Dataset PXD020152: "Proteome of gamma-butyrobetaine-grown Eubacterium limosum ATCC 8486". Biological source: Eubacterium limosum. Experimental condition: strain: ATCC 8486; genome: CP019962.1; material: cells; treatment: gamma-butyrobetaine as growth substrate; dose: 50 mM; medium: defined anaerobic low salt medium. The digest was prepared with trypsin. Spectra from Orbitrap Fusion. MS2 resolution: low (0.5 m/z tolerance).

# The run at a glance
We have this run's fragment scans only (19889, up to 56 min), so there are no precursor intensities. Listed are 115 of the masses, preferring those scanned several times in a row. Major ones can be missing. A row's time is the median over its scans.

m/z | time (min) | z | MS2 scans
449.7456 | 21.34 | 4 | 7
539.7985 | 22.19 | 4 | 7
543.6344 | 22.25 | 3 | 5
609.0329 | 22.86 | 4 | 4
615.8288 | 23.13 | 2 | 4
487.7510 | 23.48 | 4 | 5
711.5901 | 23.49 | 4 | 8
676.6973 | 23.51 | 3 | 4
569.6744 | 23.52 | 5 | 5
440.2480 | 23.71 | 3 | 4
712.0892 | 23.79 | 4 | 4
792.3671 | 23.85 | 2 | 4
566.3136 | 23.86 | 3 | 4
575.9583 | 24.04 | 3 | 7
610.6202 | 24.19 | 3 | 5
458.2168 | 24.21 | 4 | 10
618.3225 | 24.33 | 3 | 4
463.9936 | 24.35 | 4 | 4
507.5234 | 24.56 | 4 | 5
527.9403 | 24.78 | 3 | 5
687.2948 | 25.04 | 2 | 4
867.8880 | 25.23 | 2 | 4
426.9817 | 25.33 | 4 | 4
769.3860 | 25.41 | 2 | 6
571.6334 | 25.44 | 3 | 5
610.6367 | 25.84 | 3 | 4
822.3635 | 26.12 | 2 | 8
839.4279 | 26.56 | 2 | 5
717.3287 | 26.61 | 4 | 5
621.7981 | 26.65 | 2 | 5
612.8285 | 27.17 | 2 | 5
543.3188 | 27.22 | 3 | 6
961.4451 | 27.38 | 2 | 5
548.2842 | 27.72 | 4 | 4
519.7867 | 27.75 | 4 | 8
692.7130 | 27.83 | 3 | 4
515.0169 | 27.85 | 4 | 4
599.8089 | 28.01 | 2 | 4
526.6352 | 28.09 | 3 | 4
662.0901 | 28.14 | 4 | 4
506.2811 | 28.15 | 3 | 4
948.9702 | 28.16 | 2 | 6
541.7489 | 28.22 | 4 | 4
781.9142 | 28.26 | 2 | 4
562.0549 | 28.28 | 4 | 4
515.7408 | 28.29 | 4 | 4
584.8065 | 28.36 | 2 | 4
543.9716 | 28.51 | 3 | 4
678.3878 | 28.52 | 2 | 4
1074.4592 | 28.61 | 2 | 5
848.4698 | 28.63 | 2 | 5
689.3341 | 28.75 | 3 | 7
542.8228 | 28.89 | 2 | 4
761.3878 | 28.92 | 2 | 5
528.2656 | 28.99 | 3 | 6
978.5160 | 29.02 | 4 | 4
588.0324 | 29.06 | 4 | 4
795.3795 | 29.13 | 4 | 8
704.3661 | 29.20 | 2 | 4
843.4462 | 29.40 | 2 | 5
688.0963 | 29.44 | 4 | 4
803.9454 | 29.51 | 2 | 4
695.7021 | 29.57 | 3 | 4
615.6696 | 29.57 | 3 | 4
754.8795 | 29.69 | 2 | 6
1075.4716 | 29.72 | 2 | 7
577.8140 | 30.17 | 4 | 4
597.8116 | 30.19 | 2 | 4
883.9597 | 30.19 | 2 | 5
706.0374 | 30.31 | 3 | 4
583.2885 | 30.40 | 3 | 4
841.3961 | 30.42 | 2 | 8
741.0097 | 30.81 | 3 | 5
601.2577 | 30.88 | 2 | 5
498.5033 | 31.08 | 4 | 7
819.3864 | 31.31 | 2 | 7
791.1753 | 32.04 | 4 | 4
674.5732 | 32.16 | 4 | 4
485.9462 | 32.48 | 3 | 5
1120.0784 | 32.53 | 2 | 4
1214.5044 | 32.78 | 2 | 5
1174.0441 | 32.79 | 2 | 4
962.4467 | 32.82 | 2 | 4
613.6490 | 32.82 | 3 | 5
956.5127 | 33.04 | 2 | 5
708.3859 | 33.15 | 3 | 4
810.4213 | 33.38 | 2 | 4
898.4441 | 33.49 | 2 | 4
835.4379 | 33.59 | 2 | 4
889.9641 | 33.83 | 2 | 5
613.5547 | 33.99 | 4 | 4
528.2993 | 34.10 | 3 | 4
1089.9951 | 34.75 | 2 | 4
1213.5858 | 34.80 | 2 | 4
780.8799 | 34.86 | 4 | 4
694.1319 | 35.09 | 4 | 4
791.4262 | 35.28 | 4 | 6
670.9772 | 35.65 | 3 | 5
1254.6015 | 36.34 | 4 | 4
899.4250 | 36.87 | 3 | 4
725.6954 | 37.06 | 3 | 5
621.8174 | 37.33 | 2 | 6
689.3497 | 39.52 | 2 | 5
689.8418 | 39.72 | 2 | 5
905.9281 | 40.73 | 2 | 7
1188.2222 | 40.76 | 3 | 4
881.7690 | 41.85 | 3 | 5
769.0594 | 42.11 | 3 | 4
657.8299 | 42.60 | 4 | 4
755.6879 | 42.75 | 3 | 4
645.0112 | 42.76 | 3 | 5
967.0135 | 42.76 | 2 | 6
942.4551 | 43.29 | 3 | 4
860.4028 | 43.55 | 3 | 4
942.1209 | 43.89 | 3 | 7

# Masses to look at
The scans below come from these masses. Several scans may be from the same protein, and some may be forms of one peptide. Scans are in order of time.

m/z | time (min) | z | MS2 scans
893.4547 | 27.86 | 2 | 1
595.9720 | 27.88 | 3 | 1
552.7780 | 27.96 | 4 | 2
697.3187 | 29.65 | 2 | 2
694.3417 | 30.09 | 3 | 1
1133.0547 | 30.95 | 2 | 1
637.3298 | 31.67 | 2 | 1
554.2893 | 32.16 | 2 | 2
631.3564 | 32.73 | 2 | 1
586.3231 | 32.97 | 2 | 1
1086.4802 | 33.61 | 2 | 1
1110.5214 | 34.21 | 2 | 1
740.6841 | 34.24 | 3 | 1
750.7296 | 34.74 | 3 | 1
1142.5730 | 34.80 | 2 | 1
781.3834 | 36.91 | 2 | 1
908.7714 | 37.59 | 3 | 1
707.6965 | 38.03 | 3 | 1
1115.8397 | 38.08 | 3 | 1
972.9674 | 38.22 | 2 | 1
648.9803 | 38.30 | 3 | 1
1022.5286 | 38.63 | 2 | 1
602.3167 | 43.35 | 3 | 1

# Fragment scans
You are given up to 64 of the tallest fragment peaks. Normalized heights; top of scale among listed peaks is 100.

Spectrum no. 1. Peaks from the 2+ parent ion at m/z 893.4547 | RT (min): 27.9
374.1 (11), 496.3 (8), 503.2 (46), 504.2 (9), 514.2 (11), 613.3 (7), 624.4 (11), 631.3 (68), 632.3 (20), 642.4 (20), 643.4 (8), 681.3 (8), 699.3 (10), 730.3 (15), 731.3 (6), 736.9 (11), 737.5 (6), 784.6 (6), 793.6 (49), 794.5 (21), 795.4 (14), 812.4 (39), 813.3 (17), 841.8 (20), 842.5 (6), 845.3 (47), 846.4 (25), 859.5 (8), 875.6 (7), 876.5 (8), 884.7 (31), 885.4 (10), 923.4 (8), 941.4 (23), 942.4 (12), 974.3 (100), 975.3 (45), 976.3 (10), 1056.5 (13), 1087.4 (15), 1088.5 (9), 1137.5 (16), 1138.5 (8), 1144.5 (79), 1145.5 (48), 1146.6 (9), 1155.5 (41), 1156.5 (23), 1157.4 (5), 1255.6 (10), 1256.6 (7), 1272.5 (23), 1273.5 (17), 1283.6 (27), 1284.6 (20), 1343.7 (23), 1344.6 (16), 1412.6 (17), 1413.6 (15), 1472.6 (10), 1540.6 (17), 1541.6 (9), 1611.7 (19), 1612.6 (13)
Annotated peaks: y3 374.1, b5-H2O 496.3, y4 503.2, y4 M+1 504.2, b5 514.2, y5-H2O 613.3, y5 631.3, y5 M+1 632.3, b6 642.4, b6 M+1 643.4, b7-H2O 681.3, b7 699.3, y6 730.3, y6 M+1 731.3, y13²⁺ 736.9, y14²⁺ 793.6, b8 812.4, b8 M+1 813.3, y7 845.3, y7 M+1 846.4, precursor-H2O²⁺ 884.7, b9-H2O 923.4, b9 941.4, b9 M+1 942.4, y8 974.3, y8 M+1 975.3, b10 1056.5, y9 1087.4, y9 M+1 1088.5, b11-H2O 1137.5, y10 1144.5, y10 M+1 1145.5, b11 1155.5, b11 M+1 1156.5, y11-NH3 or a12 1255.6, y11 1272.5, y11 M+1 1273.5, b12 1283.6, b12 M+1 1284.6, y12 1343.7, y12 M+1 1344.6, b13 1412.6, b13 M+1 1413.6, y13 1472.6, b14 1540.6, b14 M+1 1541.6, b15 1611.7, b15 M+1 1612.6
Interpretation: TVIEAQGIEDVQEQAR
Assignment confidence: 0.99
Source protein: Glutamine synthetase III (B2M23_05635, A0AAC9W2J9)

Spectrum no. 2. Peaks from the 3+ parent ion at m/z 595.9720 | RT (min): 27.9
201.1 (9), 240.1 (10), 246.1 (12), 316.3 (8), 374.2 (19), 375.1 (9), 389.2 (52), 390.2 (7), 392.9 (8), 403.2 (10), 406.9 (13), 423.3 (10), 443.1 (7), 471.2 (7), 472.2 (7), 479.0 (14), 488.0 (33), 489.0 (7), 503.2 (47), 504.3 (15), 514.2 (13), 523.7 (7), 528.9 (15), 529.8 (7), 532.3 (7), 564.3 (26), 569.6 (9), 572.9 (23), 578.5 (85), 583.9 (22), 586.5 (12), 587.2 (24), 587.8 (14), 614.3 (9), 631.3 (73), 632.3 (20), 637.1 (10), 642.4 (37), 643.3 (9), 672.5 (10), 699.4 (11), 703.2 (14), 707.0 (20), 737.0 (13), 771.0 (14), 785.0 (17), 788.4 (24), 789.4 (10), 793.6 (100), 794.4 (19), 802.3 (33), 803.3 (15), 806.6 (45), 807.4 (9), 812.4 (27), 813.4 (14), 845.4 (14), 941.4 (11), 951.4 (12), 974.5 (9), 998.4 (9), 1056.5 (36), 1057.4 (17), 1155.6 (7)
Same neutral mass as scan 1, in a different charge state and at about the same time. Shared peaks include scan 1's b11, y3, y4, y5, y7, y8, y13²⁺ and y14²⁺.
Annotated peaks: b2 201.1, y2 246.1, y5²⁺ 316.3, y3 374.2, b8²⁺ 406.9, y7²⁺ 423.3, b4 443.1, b9²⁺ 471.2, y8²⁺ 488.0, y4 503.2, y4 M+1 504.3, b5 514.2, b10²⁺ 528.9, y10²⁺ 572.9, b11²⁺ 578.5, y5 631.3, y5 M+1 632.3, y11²⁺ 637.1, b12²⁺ or b6 642.4, y12²⁺ 672.5, b7 699.4, b13²⁺ 707.0, y13²⁺ 737.0, b14²⁺ 771.0, y14²⁺ 793.6, b15²⁺ 806.6, b8 812.4, b8 M+1 813.4, y7 845.4, b9 941.4, y8 974.5, b10 1056.5, b10 M+1 1057.4, b11 1155.6
Interpretation: TVIEAQGIEDVQEQAR
Assignment confidence: 0.99
Source protein: Glutamine synthetase III (B2M23_05635, A0AAC9W2J9)

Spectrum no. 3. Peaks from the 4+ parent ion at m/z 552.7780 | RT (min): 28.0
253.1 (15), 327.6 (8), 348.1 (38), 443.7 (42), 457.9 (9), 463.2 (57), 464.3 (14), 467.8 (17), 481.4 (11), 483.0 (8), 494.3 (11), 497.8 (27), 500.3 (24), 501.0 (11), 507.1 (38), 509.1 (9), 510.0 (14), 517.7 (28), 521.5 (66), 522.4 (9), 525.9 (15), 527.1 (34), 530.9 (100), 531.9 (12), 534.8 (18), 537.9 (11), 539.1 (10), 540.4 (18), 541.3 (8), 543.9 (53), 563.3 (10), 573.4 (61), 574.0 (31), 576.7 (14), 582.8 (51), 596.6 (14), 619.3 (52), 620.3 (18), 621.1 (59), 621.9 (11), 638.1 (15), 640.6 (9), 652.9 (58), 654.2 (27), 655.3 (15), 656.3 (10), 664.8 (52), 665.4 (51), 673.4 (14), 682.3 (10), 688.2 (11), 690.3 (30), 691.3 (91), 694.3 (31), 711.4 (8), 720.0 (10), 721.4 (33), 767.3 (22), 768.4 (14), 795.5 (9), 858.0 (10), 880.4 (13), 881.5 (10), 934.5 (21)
Annotated peaks: b2 253.1, b5²⁺ 327.6, y4 348.1, y13³⁺ 443.7, y5 463.2, y5 M+1 464.3, y10²⁺ 467.8, b4 494.3, b12³⁺ 507.1, b13³⁺ 530.9, b9²⁺ 574.0, b15³⁺ 582.8, y12²⁺ 596.6, y7 619.3, y7 M+1 620.3, b16³⁺ 621.1, b10²⁺ 638.1, y18³⁺ 652.9, b5 654.2, b5 M+1 655.3, y13²⁺ 664.8, y8 690.3, y19³⁺ 691.3, y14²⁺ 721.4, b6 767.3, b6 M+1 768.4, b13²⁺ 795.5, y16²⁺ 858.0, b7 880.4, y10 934.5
Interpretation: HDLQC[+57.0215]LLHEKPFAGVN[+0.9840]GSGK
Assignment confidence: 0.95
Source protein: Glutamine synthetase III (B2M23_05635, A0AAC9W2J9)

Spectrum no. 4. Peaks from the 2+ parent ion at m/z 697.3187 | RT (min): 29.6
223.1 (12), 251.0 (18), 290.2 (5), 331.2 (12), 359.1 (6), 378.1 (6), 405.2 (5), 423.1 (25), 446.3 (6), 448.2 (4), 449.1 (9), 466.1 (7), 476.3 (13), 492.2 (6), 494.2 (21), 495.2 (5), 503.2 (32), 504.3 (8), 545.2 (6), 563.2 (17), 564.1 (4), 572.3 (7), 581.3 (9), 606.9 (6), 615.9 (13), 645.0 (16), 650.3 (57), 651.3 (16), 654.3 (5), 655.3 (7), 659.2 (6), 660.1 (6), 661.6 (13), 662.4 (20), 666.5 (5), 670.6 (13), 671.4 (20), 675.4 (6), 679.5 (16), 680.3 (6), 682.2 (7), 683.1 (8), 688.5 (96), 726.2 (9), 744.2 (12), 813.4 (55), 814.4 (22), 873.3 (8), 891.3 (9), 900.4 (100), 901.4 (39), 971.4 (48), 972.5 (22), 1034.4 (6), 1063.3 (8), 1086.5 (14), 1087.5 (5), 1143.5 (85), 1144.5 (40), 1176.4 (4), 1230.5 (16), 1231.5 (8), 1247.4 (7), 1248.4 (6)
Annotated peaks: a2 223.1, b2 251.0, y3 331.2, b4-H2O 405.2, b4 423.1, y4 446.3, a5 466.1, b5-H2O 476.3, b5 494.2, b5 M+1 495.2, y5 503.2, y5 M+1 504.3, b6-H2O 563.2, b6-H2O M+1 564.1, y11²⁺ 572.3, b6 581.3, y12²⁺ 615.9, y6 650.3, y6 M+1 651.3, precursor-H2O²⁺ 688.5, b7-H2O 726.2, b7 744.2, y7 813.4, y7 M+1 814.4, b8-H2O 873.3, b8 891.3, y8 900.4, y8 M+1 901.4, y9 971.4, y9 M+1 972.5, b10 1063.3, y10 1086.5, y10 M+1 1087.5, y11 1143.5, y11 M+1 1144.5, b11 1176.4, y12 1230.5, y12 M+1 1231.5, b12 1247.4, b12 M+1 1248.4
Interpretation: YSGDASYFGDLAK
Assignment confidence: 0.99
Source protein: YozE family protein (B2M23_17465, A0AAC9W4I5)

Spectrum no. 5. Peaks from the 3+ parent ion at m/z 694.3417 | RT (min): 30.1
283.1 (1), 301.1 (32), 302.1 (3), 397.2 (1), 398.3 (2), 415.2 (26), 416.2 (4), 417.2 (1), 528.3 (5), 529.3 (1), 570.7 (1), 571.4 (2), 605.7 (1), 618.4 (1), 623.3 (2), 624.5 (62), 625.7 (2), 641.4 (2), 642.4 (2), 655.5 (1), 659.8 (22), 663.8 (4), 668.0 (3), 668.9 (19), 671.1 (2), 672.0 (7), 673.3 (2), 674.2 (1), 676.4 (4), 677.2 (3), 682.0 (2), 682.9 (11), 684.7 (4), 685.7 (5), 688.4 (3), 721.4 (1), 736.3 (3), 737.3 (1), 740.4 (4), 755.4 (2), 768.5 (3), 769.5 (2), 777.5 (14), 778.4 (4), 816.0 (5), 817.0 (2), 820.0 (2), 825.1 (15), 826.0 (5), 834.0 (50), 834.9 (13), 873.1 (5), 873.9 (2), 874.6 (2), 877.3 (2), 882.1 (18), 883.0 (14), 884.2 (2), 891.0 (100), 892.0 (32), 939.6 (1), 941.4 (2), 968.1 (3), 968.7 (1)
Annotated peaks: y3 301.1, y4 415.2, y4 M+1 416.2, y5 528.3, y5 M+1 529.3, y6 641.4, b12²⁺ 663.8, y13²⁺ 673.3, b6 736.3, b6 M+1 737.3, y7 755.4, b14²⁺ 777.5, b15-H2O²⁺ 825.1, b15²⁺ 834.0, b16-H2O²⁺ 882.1, b16²⁺ 891.0, y9 941.4, b18²⁺ 968.1
Interpretation: HNNWALSTDTGENLLNPGK
Assignment confidence: 0.99
Source protein: Glutamine synthetase III (B2M23_05635, A0AAC9W2J9)

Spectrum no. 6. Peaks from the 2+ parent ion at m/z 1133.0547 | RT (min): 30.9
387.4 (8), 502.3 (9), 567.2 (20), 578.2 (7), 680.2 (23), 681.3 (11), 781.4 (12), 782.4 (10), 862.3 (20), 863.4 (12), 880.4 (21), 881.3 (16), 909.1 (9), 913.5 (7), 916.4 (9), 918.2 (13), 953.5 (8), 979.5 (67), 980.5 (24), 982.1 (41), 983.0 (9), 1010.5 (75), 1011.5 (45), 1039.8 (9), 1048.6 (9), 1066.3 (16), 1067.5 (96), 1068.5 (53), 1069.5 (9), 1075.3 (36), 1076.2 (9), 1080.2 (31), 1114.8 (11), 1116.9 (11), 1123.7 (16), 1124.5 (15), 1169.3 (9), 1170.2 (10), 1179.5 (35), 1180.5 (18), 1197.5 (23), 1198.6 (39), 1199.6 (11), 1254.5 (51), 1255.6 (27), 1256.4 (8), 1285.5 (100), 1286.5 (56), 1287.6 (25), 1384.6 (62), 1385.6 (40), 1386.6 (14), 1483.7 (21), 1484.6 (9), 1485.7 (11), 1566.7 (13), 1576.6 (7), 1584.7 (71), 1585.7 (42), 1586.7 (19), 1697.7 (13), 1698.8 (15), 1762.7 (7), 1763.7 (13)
Annotated peaks: b5-H2O 502.3, y7-H2O 781.4, y16²⁺ 909.1, b9-H2O 979.5, b18²⁺ 1010.5, y10 1197.5, b11 1254.5, b11 M+1 1255.6
Interpretation: ATFEARGYTAWDPTSFAFVK
Assignment confidence: 0.60
Alternatives: something else (confidence 0.40)
Source protein: Glutamine synthetase III (B2M23_05635, A0AAC9W2J9), if the peptide is right

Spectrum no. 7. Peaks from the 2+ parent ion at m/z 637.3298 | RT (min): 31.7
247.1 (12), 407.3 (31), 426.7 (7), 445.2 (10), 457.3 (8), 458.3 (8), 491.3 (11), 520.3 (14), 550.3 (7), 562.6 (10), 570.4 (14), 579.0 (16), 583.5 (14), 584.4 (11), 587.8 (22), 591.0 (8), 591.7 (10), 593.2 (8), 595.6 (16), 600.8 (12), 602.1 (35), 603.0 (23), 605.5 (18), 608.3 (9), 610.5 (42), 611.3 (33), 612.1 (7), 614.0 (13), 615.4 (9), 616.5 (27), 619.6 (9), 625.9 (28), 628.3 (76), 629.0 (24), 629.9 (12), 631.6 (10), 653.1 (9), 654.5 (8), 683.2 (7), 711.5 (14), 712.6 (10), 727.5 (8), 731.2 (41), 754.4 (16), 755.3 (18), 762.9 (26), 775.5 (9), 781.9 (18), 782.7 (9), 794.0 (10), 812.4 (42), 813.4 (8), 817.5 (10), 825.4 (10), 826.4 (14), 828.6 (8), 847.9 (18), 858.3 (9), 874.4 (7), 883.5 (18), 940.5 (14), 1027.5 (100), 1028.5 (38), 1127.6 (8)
Annotated peaks: b2 247.1, y3 407.3, y4 or b5 520.3, y10²⁺ 587.8, precursor-H2O²⁺ 628.3, b6 683.2, y6 or b7 754.4, y7 825.4, y8 940.5, y9 1027.5, y9 M+1 1028.5, b10 1127.6
Interpretation: VM[+15.9949]SDAYALFIK
Assignment confidence: 0.99
Source protein: YozE family protein (B2M23_17465, A0AAC9W4I5)

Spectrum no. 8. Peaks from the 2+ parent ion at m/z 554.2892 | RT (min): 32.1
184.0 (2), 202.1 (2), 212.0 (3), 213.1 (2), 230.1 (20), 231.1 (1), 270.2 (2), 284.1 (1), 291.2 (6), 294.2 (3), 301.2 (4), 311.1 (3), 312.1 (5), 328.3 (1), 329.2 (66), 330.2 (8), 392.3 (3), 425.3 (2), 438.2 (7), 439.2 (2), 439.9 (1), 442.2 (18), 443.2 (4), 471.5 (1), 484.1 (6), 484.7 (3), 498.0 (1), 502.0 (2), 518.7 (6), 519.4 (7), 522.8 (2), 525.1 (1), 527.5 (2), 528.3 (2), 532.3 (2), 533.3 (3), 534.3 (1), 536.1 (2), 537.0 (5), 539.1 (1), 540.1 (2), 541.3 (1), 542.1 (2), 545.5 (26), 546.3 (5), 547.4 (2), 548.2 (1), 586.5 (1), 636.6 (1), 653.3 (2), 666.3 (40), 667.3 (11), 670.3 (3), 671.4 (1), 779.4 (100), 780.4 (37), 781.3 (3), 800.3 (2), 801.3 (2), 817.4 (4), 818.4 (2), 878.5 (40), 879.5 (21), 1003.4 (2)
Annotated peaks: b2-H2O 212.0, b2 230.1, y3 291.2, a3 301.2, b3-H2O 311.1, b3-NH3 312.1, b3 329.2, b4-NH3 425.3, y4 438.2, y4 M+1 439.2, b4 442.2, b4 M+1 443.2, y5-H2O 533.3, precursor-H2O²⁺ 545.5, b6-NH3 653.3, y6 666.3, y6 M+1 667.3, b6 670.3, b6 M+1 671.4, y7 779.4, y7 M+1 780.4, b7 817.4, b7 M+1 818.4, y8 878.5, y8 M+1 879.5
Interpretation: NDVIDLFGSK
Assignment confidence: 0.99
Source protein: Glutamine synthetase III (B2M23_05635, A0AAC9W2J9)

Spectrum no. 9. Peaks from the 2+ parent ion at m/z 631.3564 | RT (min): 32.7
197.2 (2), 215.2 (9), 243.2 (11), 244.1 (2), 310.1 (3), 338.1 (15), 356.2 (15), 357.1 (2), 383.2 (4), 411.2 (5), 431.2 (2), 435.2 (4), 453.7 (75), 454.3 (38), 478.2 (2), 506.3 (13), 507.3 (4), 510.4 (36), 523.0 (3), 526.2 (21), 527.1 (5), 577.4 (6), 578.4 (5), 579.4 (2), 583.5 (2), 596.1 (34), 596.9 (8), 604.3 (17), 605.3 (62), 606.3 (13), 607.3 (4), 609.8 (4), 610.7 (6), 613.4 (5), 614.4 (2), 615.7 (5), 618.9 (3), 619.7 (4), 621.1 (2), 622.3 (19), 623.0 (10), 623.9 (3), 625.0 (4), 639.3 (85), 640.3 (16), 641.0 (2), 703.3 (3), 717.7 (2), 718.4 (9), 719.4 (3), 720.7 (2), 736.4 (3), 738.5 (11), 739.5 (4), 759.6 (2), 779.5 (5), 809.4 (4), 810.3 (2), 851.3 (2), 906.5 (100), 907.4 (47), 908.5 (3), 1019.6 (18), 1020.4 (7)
Annotated peaks: a2 215.2, b2 243.2, b3-H2O 338.1, b3 356.2, b3 M+1 357.1, y3 411.2, b4-H2O 435.2, y8²⁺ 453.7, b5-H2O 506.3, b5-H2O M+1 507.3, y9²⁺ 510.4, y4 526.2, y4 M+1 527.1, b6-H2O 605.3, b6-H2O M+1 606.3, y5 639.3, y5 M+1 640.3, b7-H2O 718.4, b7-H2O M+1 719.4, b7 736.4, y6 738.5, y6 M+1 739.5, y7 809.4, y7 M+1 810.3, y8 906.5, y8 M+1 907.4, y9 1019.6, y9 M+1 1020.4
Interpretation: EILPAVLDYTK
Assignment confidence: 0.98
Source protein: Glutamine synthetase III (B2M23_05635, A0AAC9W2J9)

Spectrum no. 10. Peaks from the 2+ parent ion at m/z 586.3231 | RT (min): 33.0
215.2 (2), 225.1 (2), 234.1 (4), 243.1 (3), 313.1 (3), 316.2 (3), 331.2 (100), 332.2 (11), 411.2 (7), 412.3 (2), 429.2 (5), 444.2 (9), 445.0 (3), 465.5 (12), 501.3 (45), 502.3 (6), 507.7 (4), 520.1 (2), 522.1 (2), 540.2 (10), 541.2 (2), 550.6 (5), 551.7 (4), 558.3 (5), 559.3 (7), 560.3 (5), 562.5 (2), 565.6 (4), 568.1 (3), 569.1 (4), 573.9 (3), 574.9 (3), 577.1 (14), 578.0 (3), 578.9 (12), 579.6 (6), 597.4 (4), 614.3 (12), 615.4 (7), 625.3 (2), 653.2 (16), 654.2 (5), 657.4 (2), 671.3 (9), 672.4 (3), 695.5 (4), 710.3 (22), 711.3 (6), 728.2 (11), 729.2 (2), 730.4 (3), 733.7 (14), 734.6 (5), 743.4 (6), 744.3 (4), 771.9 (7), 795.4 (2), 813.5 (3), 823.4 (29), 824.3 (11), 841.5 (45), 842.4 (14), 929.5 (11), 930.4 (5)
Annotated peaks: a2 215.2, b2-H2O 225.1, y2 234.1, b2 243.1, y3-H2O 313.1, y3 331.2, b3-H2O 411.2, b3-H2O M+1 412.3, b3 429.2, y4 444.2, y4 M+1 445.0, y8²⁺ 465.5, y5 501.3, y5 M+1 502.3, b4-H2O 540.2, b4 558.3, precursor-H2O²⁺ 577.1, y6 614.3, b5 671.3, b5 M+1 672.4, b6-H2O 710.3, b6-H2O M+1 711.3, b6 728.2, b6 M+1 729.2, y7 743.4, b7-H2O 823.4, b7-H2O M+1 824.3, b7 841.5, b7 M+1 842.4, y8 929.5, y8 M+1 930.4
Interpretation: ELWELGIPSK
Assignment confidence: 0.99
Source protein: Glutamine synthetase III (B2M23_05635, A0AAC9W2J9)

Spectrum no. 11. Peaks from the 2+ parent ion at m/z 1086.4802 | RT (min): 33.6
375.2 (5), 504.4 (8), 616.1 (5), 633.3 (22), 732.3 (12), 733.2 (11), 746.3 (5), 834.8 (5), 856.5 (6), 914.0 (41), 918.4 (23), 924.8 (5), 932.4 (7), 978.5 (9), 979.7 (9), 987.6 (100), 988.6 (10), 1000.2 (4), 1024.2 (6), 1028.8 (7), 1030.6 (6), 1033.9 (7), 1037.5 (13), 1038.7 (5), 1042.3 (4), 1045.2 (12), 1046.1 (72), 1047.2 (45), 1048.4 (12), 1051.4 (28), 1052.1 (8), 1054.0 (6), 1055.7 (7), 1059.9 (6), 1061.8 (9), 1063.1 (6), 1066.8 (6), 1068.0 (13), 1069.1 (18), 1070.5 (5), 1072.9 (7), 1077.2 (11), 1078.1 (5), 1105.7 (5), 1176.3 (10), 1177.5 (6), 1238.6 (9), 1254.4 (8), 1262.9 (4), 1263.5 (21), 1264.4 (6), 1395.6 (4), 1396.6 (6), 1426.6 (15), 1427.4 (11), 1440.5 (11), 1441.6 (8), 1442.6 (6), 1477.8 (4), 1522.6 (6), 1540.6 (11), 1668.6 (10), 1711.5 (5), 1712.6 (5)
Annotated peaks: y3 375.2, y5-NH3 616.1, y5 633.3, y6 732.3, b7 746.3, y14²⁺ 856.5, y15²⁺ 914.0, y7 918.4, y16²⁺ 987.6, precursor-H2O²⁺ 1077.2, y9 1176.3, b11 1254.4, y10 1263.5, y10 M+1 1264.4, y11 1426.6, y11 M+1 1427.4, b12 1440.5, b12 M+1 1441.6, y12 1540.6, b14 1668.6, y14 1711.5, y14 M+1 1712.6
Interpretation: VVFN[+0.9840]GNNYSEEWVEEAER
Assignment confidence: 0.70
Alternatives: VVFNGNN[+0.9840]YSEEWVEEAER (confidence 0.15); VVFNGN[+0.9840]NYSEEWVEEAER (confidence 0.10)
Same sequence; the site is what is uncertain.
Source protein: Glutamine synthetase III (B2M23_05635, A0AAC9W2J9)

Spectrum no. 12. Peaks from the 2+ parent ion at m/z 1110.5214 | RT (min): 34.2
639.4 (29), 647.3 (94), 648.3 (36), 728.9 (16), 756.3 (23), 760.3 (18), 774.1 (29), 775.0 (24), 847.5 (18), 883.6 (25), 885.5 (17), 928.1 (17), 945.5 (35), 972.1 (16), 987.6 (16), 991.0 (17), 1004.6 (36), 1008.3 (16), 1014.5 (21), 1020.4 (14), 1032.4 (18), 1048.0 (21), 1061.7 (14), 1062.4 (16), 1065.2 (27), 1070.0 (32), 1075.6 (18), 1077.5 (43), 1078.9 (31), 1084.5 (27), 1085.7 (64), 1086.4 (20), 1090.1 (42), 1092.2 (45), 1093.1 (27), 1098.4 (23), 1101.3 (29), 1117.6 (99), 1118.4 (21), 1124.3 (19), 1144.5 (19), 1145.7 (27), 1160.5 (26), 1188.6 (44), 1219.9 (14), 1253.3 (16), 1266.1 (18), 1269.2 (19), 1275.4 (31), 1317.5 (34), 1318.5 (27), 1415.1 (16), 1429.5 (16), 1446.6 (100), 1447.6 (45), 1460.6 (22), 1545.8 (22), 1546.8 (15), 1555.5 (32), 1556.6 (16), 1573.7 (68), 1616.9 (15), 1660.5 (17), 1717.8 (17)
Annotated peaks: y6 647.3, y6 M+1 648.3, b7-H2O 756.3, y7 760.3, b8-H2O 885.5, y9 945.5, b9-H2O 1014.5, b9 1032.4, y11 1117.6, y11 M+1 1118.4, b11 1160.5, y12 1188.6, b12 1275.4, y13 1317.5, y13 M+1 1318.5, y14 1446.6, y14 M+1 1447.6, b14 1460.6, y15 1545.8, y15 M+1 1546.8, b15 1573.7, y16 1616.9, b16 1660.5, y17 1717.8
Interpretation: EMLETAVEEAGDNAISDNLAK
Assignment confidence: 0.99
Source protein: ABC transporter substrate-binding protein (B2M23_19660, A0AAC9W4Z1)

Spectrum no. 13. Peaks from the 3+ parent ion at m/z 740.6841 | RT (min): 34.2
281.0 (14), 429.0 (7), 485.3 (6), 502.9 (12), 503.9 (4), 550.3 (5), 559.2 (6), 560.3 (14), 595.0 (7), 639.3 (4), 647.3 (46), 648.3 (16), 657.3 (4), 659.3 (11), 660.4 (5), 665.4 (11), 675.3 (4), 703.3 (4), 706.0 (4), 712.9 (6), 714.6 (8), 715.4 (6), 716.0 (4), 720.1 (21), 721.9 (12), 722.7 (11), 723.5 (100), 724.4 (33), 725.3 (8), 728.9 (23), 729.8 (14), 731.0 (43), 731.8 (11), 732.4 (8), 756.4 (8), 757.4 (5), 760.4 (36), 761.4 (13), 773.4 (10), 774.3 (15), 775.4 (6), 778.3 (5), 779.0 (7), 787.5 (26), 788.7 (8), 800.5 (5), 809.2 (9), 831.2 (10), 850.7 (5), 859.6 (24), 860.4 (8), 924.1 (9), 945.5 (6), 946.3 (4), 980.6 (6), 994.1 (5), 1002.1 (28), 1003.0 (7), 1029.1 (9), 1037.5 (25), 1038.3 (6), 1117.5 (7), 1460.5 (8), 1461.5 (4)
The same neutral mass as scan 12, in a different charge state and at about the same time. Recurring here: scan 12's b14, y6, y7 and y11.
Annotated peaks: b4-H2O 485.3, y11-H2O²⁺ 550.3, y11²⁺ 559.2, y5 560.3, y12²⁺ 595.0, y6 647.3, y6 M+1 648.3, b6-H2O 657.3, y13²⁺ 659.3, b6 675.3, b14-H2O²⁺ 721.9, y14²⁺ 723.5, b14²⁺ 731.0, b7-H2O 756.4, b7-H2O M+1 757.4, y7 760.4, y7 M+1 761.4, y15²⁺ 773.4, b7 774.3, b7 M+1 775.4, b15²⁺ 787.5, y16²⁺ 809.2, b16²⁺ 831.2, y17²⁺ 859.6, y18²⁺ 924.1, y19²⁺ 980.6, b19²⁺ 1002.1, y11 1117.5, b14 1460.5, b14 M+1 1461.5
Interpretation: EMLETAVEEAGDNAISDNLAK
Assignment confidence: 0.99
Source protein: ABC transporter substrate-binding protein (B2M23_19660, A0AAC9W4Z1)

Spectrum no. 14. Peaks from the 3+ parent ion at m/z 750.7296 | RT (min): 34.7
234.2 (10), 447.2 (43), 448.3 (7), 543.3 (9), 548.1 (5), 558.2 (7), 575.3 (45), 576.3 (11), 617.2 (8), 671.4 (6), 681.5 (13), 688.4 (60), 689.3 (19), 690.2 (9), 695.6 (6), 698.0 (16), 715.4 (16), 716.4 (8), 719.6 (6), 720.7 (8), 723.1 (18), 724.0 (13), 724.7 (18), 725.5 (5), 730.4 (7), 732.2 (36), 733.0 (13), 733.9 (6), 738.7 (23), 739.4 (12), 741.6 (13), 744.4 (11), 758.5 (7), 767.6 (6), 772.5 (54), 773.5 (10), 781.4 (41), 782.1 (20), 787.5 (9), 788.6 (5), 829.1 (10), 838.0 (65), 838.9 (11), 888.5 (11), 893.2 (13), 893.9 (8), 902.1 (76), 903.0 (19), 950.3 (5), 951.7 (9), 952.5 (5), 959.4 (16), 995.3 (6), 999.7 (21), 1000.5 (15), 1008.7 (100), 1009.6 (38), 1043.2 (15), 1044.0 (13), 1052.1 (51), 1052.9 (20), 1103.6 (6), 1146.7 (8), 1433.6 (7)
Annotated peaks: y2 234.2, y4 447.2, y4 M+1 448.3, b11-H2O²⁺ 543.3, y5-NH3 558.2, y5 575.3, y5 M+1 576.3, b12²⁺ 617.2, y6-NH3 671.4, b13²⁺ 681.5, y6 688.4, y6 M+1 689.3, y13²⁺ 695.6, b14-H2O²⁺ 723.1, b14²⁺ 732.2, b15-H2O²⁺ 772.5, b15²⁺ 781.4, y7 787.5, y7 M+1 788.6, b16-H2O²⁺ 829.1, b16²⁺ 838.0, y8 888.5, b17-H2O²⁺ 893.2, b17²⁺ 902.1, b18²⁺ 959.4, b19-H2O²⁺ or y9-H2O 999.7, b19²⁺ 1008.7, b20-H2O²⁺ 1043.2, b20²⁺ 1052.1, b11 1103.6, y10 1146.7
Interpretation: KALGDFIDATAEETVLQNVSK isolated at M+1
Assignment confidence: 0.99
Source protein: Glutamine synthetase III (B2M23_05635, A0AAC9W2J9)

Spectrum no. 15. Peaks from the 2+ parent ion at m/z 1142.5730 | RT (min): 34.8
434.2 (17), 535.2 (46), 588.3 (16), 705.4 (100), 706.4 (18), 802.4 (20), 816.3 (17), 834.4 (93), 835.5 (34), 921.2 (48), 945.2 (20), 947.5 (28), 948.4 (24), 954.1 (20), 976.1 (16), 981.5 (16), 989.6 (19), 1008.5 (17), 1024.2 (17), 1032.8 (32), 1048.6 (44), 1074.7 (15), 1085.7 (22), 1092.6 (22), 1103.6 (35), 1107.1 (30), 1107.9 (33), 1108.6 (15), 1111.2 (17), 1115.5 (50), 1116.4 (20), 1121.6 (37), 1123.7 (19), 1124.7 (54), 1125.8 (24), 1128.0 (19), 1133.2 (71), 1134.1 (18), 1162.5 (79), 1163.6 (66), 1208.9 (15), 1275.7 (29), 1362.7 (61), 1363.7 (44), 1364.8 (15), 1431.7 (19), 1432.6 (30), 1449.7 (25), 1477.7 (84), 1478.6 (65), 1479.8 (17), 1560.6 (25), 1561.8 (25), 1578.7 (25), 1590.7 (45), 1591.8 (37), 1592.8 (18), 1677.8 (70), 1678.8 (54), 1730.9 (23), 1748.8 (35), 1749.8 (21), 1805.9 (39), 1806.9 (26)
Annotated peaks: y4 434.2, y5 or b6 535.2, b7-H2O 588.3, y7 705.4, y7 M+1 706.4, y8-H2O 816.3, y8 834.4, y8 M+1 835.5, b10 921.2, y19-H2O²⁺ 945.2, y9 947.5, y19²⁺ 954.1, y20²⁺ 989.6, b11 1008.5, y21²⁺ 1032.8, y10 1048.6, b12-H2O 1103.6, b12 1121.6, precursor-H2O²⁺ 1133.2, y11 1162.5, y11 M+1 1163.6, y12 1275.7, y13 1362.7, y13 M+1 1363.7, b15-H2O 1431.7, b15 1449.7, y14 1477.7, y14 M+1 1478.6, b16-H2O 1560.6, b16-H2O M+1 1561.8, b16 1578.7, y15 1590.7, y15 M+1 1591.8, y16 1677.8, y16 M+1 1678.8, b18-H2O or y17-H2O 1730.9, y17 or b18 1748.8, y18 1805.9, y18 M+1 1806.9
Interpretation: FASATGASLDSLNTIEGLTDTAK isolated at M+1
Assignment confidence: 0.99
Source protein: ABC transporter substrate-binding protein (B2M23_19660, A0AAC9W4Z1)

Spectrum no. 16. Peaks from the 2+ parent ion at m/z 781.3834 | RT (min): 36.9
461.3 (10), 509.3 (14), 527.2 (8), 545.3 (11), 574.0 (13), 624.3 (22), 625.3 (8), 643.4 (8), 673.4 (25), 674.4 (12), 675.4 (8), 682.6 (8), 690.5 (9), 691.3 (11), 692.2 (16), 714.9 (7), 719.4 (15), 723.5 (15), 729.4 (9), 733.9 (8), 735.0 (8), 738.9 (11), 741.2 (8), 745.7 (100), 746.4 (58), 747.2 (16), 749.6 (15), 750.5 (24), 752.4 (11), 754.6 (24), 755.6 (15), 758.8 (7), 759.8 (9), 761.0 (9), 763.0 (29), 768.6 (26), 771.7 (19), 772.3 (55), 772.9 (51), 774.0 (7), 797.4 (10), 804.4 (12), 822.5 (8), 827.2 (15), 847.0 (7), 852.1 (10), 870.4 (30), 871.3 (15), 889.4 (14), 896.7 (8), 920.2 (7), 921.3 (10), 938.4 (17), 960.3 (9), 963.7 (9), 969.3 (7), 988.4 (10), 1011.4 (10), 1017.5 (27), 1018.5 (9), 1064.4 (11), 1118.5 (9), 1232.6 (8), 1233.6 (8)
Annotated peaks: y4 509.3, b5-H2O 527.2, b5 545.3, y5 624.3, y5 M+1 625.3, y11²⁺ 673.4, b6 692.2, y12-H2O²⁺ 714.9, y6 723.5, precursor-H2O²⁺ 772.3, y7 870.4, y7 M+1 871.3, b8-NH3 921.3, b8 938.4, y8 1017.5, y8 M+1 1018.5, y9 1118.5, y10 1232.6, y10 M+1 1233.6
Interpretation: DTLNTFFVDTFNK
Assignment confidence: 0.99
Source protein: HTH-type transcriptional regulator SarZ (B2M23_08710, A0A1H0LP78)

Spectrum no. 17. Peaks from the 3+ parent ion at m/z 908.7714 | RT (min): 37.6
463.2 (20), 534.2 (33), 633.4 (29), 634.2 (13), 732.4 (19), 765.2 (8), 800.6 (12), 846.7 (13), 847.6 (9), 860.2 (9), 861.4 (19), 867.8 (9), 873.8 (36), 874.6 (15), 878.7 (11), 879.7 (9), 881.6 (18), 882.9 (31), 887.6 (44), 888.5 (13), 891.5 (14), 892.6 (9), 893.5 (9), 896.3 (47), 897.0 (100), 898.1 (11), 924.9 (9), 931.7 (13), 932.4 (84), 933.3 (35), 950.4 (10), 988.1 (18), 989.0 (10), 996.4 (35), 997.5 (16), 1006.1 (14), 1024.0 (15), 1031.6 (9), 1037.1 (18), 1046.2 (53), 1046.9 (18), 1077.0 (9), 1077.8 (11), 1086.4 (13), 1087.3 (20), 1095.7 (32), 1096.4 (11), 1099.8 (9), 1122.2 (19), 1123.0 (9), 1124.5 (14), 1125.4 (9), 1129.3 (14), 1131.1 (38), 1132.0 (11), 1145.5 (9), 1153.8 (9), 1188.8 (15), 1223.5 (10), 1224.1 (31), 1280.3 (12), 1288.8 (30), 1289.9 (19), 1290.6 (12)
Annotated peaks: y4 463.2, y5 534.2, y6 633.4, y6 M+1 634.2, y7 732.4, y15²⁺ 800.6, y8 861.4, b16-H2O²⁺ 887.6, b16²⁺ 896.3, y9 932.4, y9 M+1 933.3, b18²⁺ 996.4, y10 1031.6, y19²⁺ or b19-H2O²⁺ 1037.1, b19²⁺ 1046.2, b20²⁺ 1095.7, a10 1096.4, b10 1124.5, b10 M+1 1125.4, b21²⁺ 1131.1, y11 1145.5, b23²⁺ 1223.5
Interpretation: SMMSTIKEDTPLDENVAEVVANAMK isolated at M+1
Assignment confidence: 0.99
Source protein: Glutamine synthetase III (B2M23_05635, A0AAC9W2J9)

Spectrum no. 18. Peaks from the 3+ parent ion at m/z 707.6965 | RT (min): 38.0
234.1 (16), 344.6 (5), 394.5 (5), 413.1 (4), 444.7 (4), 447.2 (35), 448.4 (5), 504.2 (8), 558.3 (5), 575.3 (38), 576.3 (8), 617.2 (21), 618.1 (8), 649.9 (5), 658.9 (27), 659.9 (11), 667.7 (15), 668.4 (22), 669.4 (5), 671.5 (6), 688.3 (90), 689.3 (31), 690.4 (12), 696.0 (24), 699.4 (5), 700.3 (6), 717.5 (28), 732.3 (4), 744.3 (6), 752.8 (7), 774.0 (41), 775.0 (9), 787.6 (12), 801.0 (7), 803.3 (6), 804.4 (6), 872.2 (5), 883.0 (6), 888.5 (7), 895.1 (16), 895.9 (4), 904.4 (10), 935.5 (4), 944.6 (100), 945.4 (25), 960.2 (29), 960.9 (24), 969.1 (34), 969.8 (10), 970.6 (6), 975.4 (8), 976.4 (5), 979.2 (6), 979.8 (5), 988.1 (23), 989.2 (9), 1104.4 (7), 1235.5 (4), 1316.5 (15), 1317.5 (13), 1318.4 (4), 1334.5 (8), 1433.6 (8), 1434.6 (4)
Annotated peaks: y2 234.1, y6²⁺ 344.6, y8²⁺ 444.7, y4 447.2, y4 M+1 448.4, b5 504.2, y5-NH3 558.3, y5 575.3, y5 M+1 576.3, b6 or b12²⁺ 617.2, b13-H2O²⁺ 658.9, b13²⁺ 667.7, y6 688.3, y6 M+1 689.3, b14²⁺ 717.5, b7 732.3, y14²⁺ 752.8, b15²⁺ 774.0, y7 787.6, b8 803.3, y16²⁺ 883.0, y8 888.5, b17²⁺ 895.1, b9 904.4, b18-H2O²⁺ 935.5, b18²⁺ 944.6, y18²⁺ 969.1, b10 975.4, b10 M+1 976.4, b19²⁺ 988.1, b11 1104.4, b13-H2O 1316.5, b13-H2O M+1 1317.5, b13 1334.5, b14 1433.6, b14 M+1 1434.6
Interpretation: ALGDFIDATAEETVLQNVSK
Assignment confidence: 0.99
Source protein: Glutamine synthetase III (B2M23_05635, A0AAC9W2J9)

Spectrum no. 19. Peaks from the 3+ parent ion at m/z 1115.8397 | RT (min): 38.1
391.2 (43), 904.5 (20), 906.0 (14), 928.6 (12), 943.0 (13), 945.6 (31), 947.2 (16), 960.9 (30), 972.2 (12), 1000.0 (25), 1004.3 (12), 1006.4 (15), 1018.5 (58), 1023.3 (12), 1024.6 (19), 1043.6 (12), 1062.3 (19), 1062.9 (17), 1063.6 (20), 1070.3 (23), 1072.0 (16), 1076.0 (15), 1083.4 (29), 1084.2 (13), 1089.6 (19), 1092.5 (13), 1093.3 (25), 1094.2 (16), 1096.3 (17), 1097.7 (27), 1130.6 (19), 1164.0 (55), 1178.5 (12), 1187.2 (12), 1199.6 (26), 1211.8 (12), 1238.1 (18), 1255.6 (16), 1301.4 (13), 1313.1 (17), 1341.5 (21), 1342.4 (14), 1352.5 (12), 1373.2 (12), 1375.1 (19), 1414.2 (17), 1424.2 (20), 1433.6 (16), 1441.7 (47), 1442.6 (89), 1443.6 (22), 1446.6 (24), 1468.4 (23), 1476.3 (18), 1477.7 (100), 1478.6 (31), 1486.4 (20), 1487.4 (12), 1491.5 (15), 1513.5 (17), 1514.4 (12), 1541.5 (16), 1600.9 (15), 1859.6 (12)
Annotated peaks: y3 391.2, y8 904.5, b9 1018.5, b17²⁺ 1043.6, y10 1130.6, y19²⁺ 1164.0, b10 1178.5, y20²⁺ 1199.6, b11 1341.5, b11 M+1 1342.4, b24²⁺ 1441.7, b25²⁺ 1477.7, y14 1600.9
Interpretation: TEETEEDLAC[+57.0215]YC[+57.0215]ENLN[+0.9840]LELLNEQAAPFK isolated at M+1
Assignment confidence: 0.55
Alternatives: TEETEEDLAC[+57.0215]YC[+57.0215]EN[+0.9840]LNLELLNEQAAPFK isolated at M+1 (confidence 0.30)
Source protein: Tail spike domain-containing protein (B2M23_11390, A0AAC9QYC9)

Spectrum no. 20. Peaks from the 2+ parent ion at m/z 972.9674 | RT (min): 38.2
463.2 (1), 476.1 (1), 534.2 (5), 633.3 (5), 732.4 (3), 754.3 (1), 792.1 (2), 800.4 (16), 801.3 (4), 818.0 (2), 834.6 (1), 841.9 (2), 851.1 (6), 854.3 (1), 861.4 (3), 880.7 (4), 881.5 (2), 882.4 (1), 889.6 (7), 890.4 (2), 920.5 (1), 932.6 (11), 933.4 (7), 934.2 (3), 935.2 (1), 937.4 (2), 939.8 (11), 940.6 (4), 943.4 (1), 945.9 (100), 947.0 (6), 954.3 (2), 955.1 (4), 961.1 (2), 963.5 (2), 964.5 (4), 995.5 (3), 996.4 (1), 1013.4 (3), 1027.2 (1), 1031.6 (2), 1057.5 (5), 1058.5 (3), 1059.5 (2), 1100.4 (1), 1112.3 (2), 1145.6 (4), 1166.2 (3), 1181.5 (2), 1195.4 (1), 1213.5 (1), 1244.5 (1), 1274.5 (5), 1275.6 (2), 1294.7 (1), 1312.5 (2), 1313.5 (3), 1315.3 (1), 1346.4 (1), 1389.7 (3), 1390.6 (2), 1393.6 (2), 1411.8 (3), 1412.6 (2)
Annotated peaks: y5 534.2, y6 633.3, y7 732.4, b7 800.4, b7 M+1 801.3, y16²⁺ 851.1, y8 861.4, y9 932.6, b9-H2O 995.5, b9 1013.4, y11 1145.6, y12 1274.5, y12 M+1 1275.6, b12 1312.5, y13 1389.7, y13 M+1 1390.6
Interpretation: EDTPLDENVAEVVANAMK
Assignment confidence: 0.99
Source protein: Glutamine synthetase III (B2M23_05635, A0AAC9W2J9)

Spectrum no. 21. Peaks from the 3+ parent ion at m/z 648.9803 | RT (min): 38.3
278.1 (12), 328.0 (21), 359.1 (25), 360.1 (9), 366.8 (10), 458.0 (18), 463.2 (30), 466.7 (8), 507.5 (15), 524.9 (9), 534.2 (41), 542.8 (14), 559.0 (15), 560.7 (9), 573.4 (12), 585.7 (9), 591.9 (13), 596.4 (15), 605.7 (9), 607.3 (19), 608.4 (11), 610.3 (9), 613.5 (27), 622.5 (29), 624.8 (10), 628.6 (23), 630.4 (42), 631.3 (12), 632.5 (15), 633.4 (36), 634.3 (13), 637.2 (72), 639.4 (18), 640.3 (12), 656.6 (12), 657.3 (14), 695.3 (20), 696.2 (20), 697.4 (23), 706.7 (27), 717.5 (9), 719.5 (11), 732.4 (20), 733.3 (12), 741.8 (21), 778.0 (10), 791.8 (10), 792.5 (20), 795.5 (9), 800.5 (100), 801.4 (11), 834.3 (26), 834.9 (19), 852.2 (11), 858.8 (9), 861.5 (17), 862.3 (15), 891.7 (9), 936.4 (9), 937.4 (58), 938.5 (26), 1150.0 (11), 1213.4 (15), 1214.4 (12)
The same neutral mass as scan 20, in a different charge state and at about the same time. The peaks in common include scan 20's y5, y6, y7 and y8.
Annotated peaks: y2 278.1, y7²⁺ 366.8, y4 463.2, y9²⁺ 466.7, b9²⁺ or y10-H2O²⁺ 507.5, y5 534.2, b10²⁺ 542.8, y11²⁺ 573.4, b11²⁺ 607.3, y6 633.4, y6 M+1 634.3, b12²⁺ 657.3, y13²⁺ 695.3, b13-H2O²⁺ 697.4, y7 732.4, y7 M+1 733.3, b14²⁺ 741.8, y15²⁺ 800.5, b16²⁺ 834.3, y8 861.5
Interpretation: EDTPLDENVAEVVANAMK
Assignment confidence: 0.99
Source protein: Glutamine synthetase III (B2M23_05635, A0AAC9W2J9)

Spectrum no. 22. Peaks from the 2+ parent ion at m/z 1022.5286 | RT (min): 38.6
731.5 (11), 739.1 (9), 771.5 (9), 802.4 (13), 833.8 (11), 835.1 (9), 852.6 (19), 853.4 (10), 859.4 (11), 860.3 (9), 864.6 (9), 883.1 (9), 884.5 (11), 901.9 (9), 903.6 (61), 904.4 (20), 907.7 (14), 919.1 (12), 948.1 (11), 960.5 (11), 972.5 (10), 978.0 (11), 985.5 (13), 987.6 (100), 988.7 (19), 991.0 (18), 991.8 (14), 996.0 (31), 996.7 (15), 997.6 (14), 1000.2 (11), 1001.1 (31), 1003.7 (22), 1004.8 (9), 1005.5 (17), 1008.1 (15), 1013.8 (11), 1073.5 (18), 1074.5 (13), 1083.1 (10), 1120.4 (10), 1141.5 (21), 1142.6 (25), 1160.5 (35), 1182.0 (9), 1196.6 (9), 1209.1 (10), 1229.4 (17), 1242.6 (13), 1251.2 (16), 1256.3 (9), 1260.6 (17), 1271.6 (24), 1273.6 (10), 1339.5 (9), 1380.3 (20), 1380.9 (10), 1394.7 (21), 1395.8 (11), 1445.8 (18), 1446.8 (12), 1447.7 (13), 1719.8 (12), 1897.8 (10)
Annotated peaks: y6 731.5, y7 802.4, b9 884.5, y8 903.6, y8 M+1 904.4, y10 1073.5, y10 M+1 1074.5, b12 1141.5, y11-H2O 1142.6, y11 1160.5, b13 1242.6, y12 1273.6, y14 1445.8, y14 M+1 1446.8, b19 1897.8
Interpretation: ADVAEIGDLSAVTADIENLK
Assignment confidence: 0.90
Source protein: Tail spike domain-containing protein (B2M23_11390, A0AAC9QYC9)

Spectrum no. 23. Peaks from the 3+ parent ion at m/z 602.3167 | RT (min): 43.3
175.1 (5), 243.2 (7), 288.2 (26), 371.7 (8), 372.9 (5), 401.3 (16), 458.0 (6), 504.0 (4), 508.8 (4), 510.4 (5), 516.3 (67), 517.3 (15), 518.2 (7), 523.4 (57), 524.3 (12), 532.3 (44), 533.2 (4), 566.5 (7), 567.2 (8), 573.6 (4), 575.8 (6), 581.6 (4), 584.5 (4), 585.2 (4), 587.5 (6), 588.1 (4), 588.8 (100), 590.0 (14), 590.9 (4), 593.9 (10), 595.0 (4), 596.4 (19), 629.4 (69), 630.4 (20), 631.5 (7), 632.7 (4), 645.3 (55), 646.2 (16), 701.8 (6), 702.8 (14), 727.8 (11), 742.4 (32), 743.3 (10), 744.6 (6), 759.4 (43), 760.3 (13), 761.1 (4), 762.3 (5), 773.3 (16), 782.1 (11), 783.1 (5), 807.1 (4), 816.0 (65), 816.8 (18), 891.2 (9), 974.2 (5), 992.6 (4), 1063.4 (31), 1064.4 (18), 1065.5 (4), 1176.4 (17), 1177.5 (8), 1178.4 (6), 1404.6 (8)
Annotated peaks: y1 175.1, b2 243.2, y2 288.2, y6²⁺ 371.7, y3 401.3, y8²⁺ 458.0, y4 516.3, y4 M+1 517.3, b10-H2O²⁺ 523.4, b10²⁺ 532.3, b11²⁺ 588.8, y5 629.4, y5 M+1 630.4, b12²⁺ 645.3, y12-H2O²⁺ 701.8, b13²⁺ 702.8, y6 742.4, y6 M+1 743.3, b14²⁺ 759.4, b7 762.3, y14-NH3²⁺ or y14-H2O²⁺ 773.3, y14²⁺ 782.1, b15²⁺ 816.0, b8 891.2, b10 1063.4, b10 M+1 1064.4, b11 1176.4, b11 M+1 1177.5, b13 1404.6
Interpretation: LEAADDFETALIDLLR
Assignment confidence: 0.99
Source protein: Glutamine synthetase III (B2M23_05635, A0AAC9W2J9)

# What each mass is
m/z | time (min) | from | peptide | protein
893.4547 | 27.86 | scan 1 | TVIEAQGIEDVQEQAR | Glutamine synthetase III (A0AAC9W2J9)
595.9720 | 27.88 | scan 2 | TVIEAQGIEDVQEQAR | Glutamine synthetase III (A0AAC9W2J9)
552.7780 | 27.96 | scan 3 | HDLQC[+57.0215]LLHEKPFAGVN[+0.9840]GSGK | Glutamine synthetase III (A0AAC9W2J9)
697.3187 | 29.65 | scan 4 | YSGDASYFGDLAK | YozE family protein (A0AAC9W4I5)
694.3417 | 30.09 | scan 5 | HNNWALSTDTGENLLNPGK | Glutamine synthetase III (A0AAC9W2J9)
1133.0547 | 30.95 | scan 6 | ATFEARGYTAWDPTSFAFVK (uncertain) | Glutamine synthetase III (A0AAC9W2J9), if the peptide is right
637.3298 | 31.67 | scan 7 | VM[+15.9949]SDAYALFIK | YozE family protein (A0AAC9W4I5)
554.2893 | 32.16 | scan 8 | NDVIDLFGSK | Glutamine synthetase III (A0AAC9W2J9)
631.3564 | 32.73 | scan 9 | EILPAVLDYTK | Glutamine synthetase III (A0AAC9W2J9)
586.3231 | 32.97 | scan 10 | ELWELGIPSK | Glutamine synthetase III (A0AAC9W2J9)
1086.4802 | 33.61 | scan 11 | VVFN[+0.9840]GNNYSEEWVEEAER (site uncertain) | Glutamine synthetase III (A0AAC9W2J9)
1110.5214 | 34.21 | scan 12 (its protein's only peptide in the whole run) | EMLETAVEEAGDNAISDNLAK | ABC transporter substrate-binding protein (A0AAC9W4Z1) (rests on one peptide)
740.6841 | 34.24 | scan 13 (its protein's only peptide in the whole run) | EMLETAVEEAGDNAISDNLAK | ABC transporter substrate-binding protein (A0AAC9W4Z1) (rests on one peptide)
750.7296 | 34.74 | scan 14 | KALGDFIDATAEETVLQNVSK isolated at M+1 | Glutamine synthetase III (A0AAC9W2J9)
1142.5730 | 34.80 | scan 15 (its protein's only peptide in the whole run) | FASATGASLDSLNTIEGLTDTAK isolated at M+1 | ABC transporter substrate-binding protein (A0AAC9W4Z1) (rests on one peptide)
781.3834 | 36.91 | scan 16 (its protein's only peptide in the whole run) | DTLNTFFVDTFNK | HTH-type transcriptional regulator SarZ (A0A1H0LP78) (rests on one peptide)
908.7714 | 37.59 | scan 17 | SMMSTIKEDTPLDENVAEVVANAMK isolated at M+1 | Glutamine synthetase III (A0AAC9W2J9)
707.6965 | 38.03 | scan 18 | ALGDFIDATAEETVLQNVSK | Glutamine synthetase III (A0AAC9W2J9)
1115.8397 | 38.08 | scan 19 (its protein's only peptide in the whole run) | TEETEEDLAC[+57.0215]YC[+57.0215]ENLN[+0.9840]LELLNEQAAPFK isolated at M+1 (uncertain) | Tail spike domain-containing protein (A0AAC9QYC9) (rests on one peptide)
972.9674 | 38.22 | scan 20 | EDTPLDENVAEVVANAMK | Glutamine synthetase III (A0AAC9W2J9)
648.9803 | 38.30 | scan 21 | EDTPLDENVAEVVANAMK | Glutamine synthetase III (A0AAC9W2J9)
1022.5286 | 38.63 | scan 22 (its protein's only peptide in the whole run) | ADVAEIGDLSAVTADIENLK | Tail spike domain-containing protein (A0AAC9QYC9) (rests on one peptide)
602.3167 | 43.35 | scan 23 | LEAADDFETALIDLLR | Glutamine synthetase III (A0AAC9W2J9)

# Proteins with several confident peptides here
- Scans 1, 2, 3, 5, 8, 9, 10, 11, 14, 17, 18, 20, 21 and 23: 12 peptides of Glutamine synthetase III (B2M23_05635, A0AAC9W2J9). These scans cover residues 12-21, 39-63, 260-269, 310-348, 489-504, 513-530, 595-605, 615-635 and 650-665 of its 706 residues. Scan 6 may belong here too.
- Scans 4 and 7: 2 peptides of YozE family protein (B2M23_17465, A0AAC9W4I5). These scans cover residues 15-27 and 60-70 of its 73 residues.
- Scans 12, 13 and 15: 2 peptides of ABC transporter substrate-binding protein (B2M23_19660, A0AAC9W4Z1). These scans cover residues 181-203 and 381-401 of its 485 residues.
- Scans 19 and 22: 2 peptides of Tail spike domain-containing protein (B2M23_11390, A0AAC9QYC9). These scans cover residues 79-106 and 614-633 of its 1423 residues.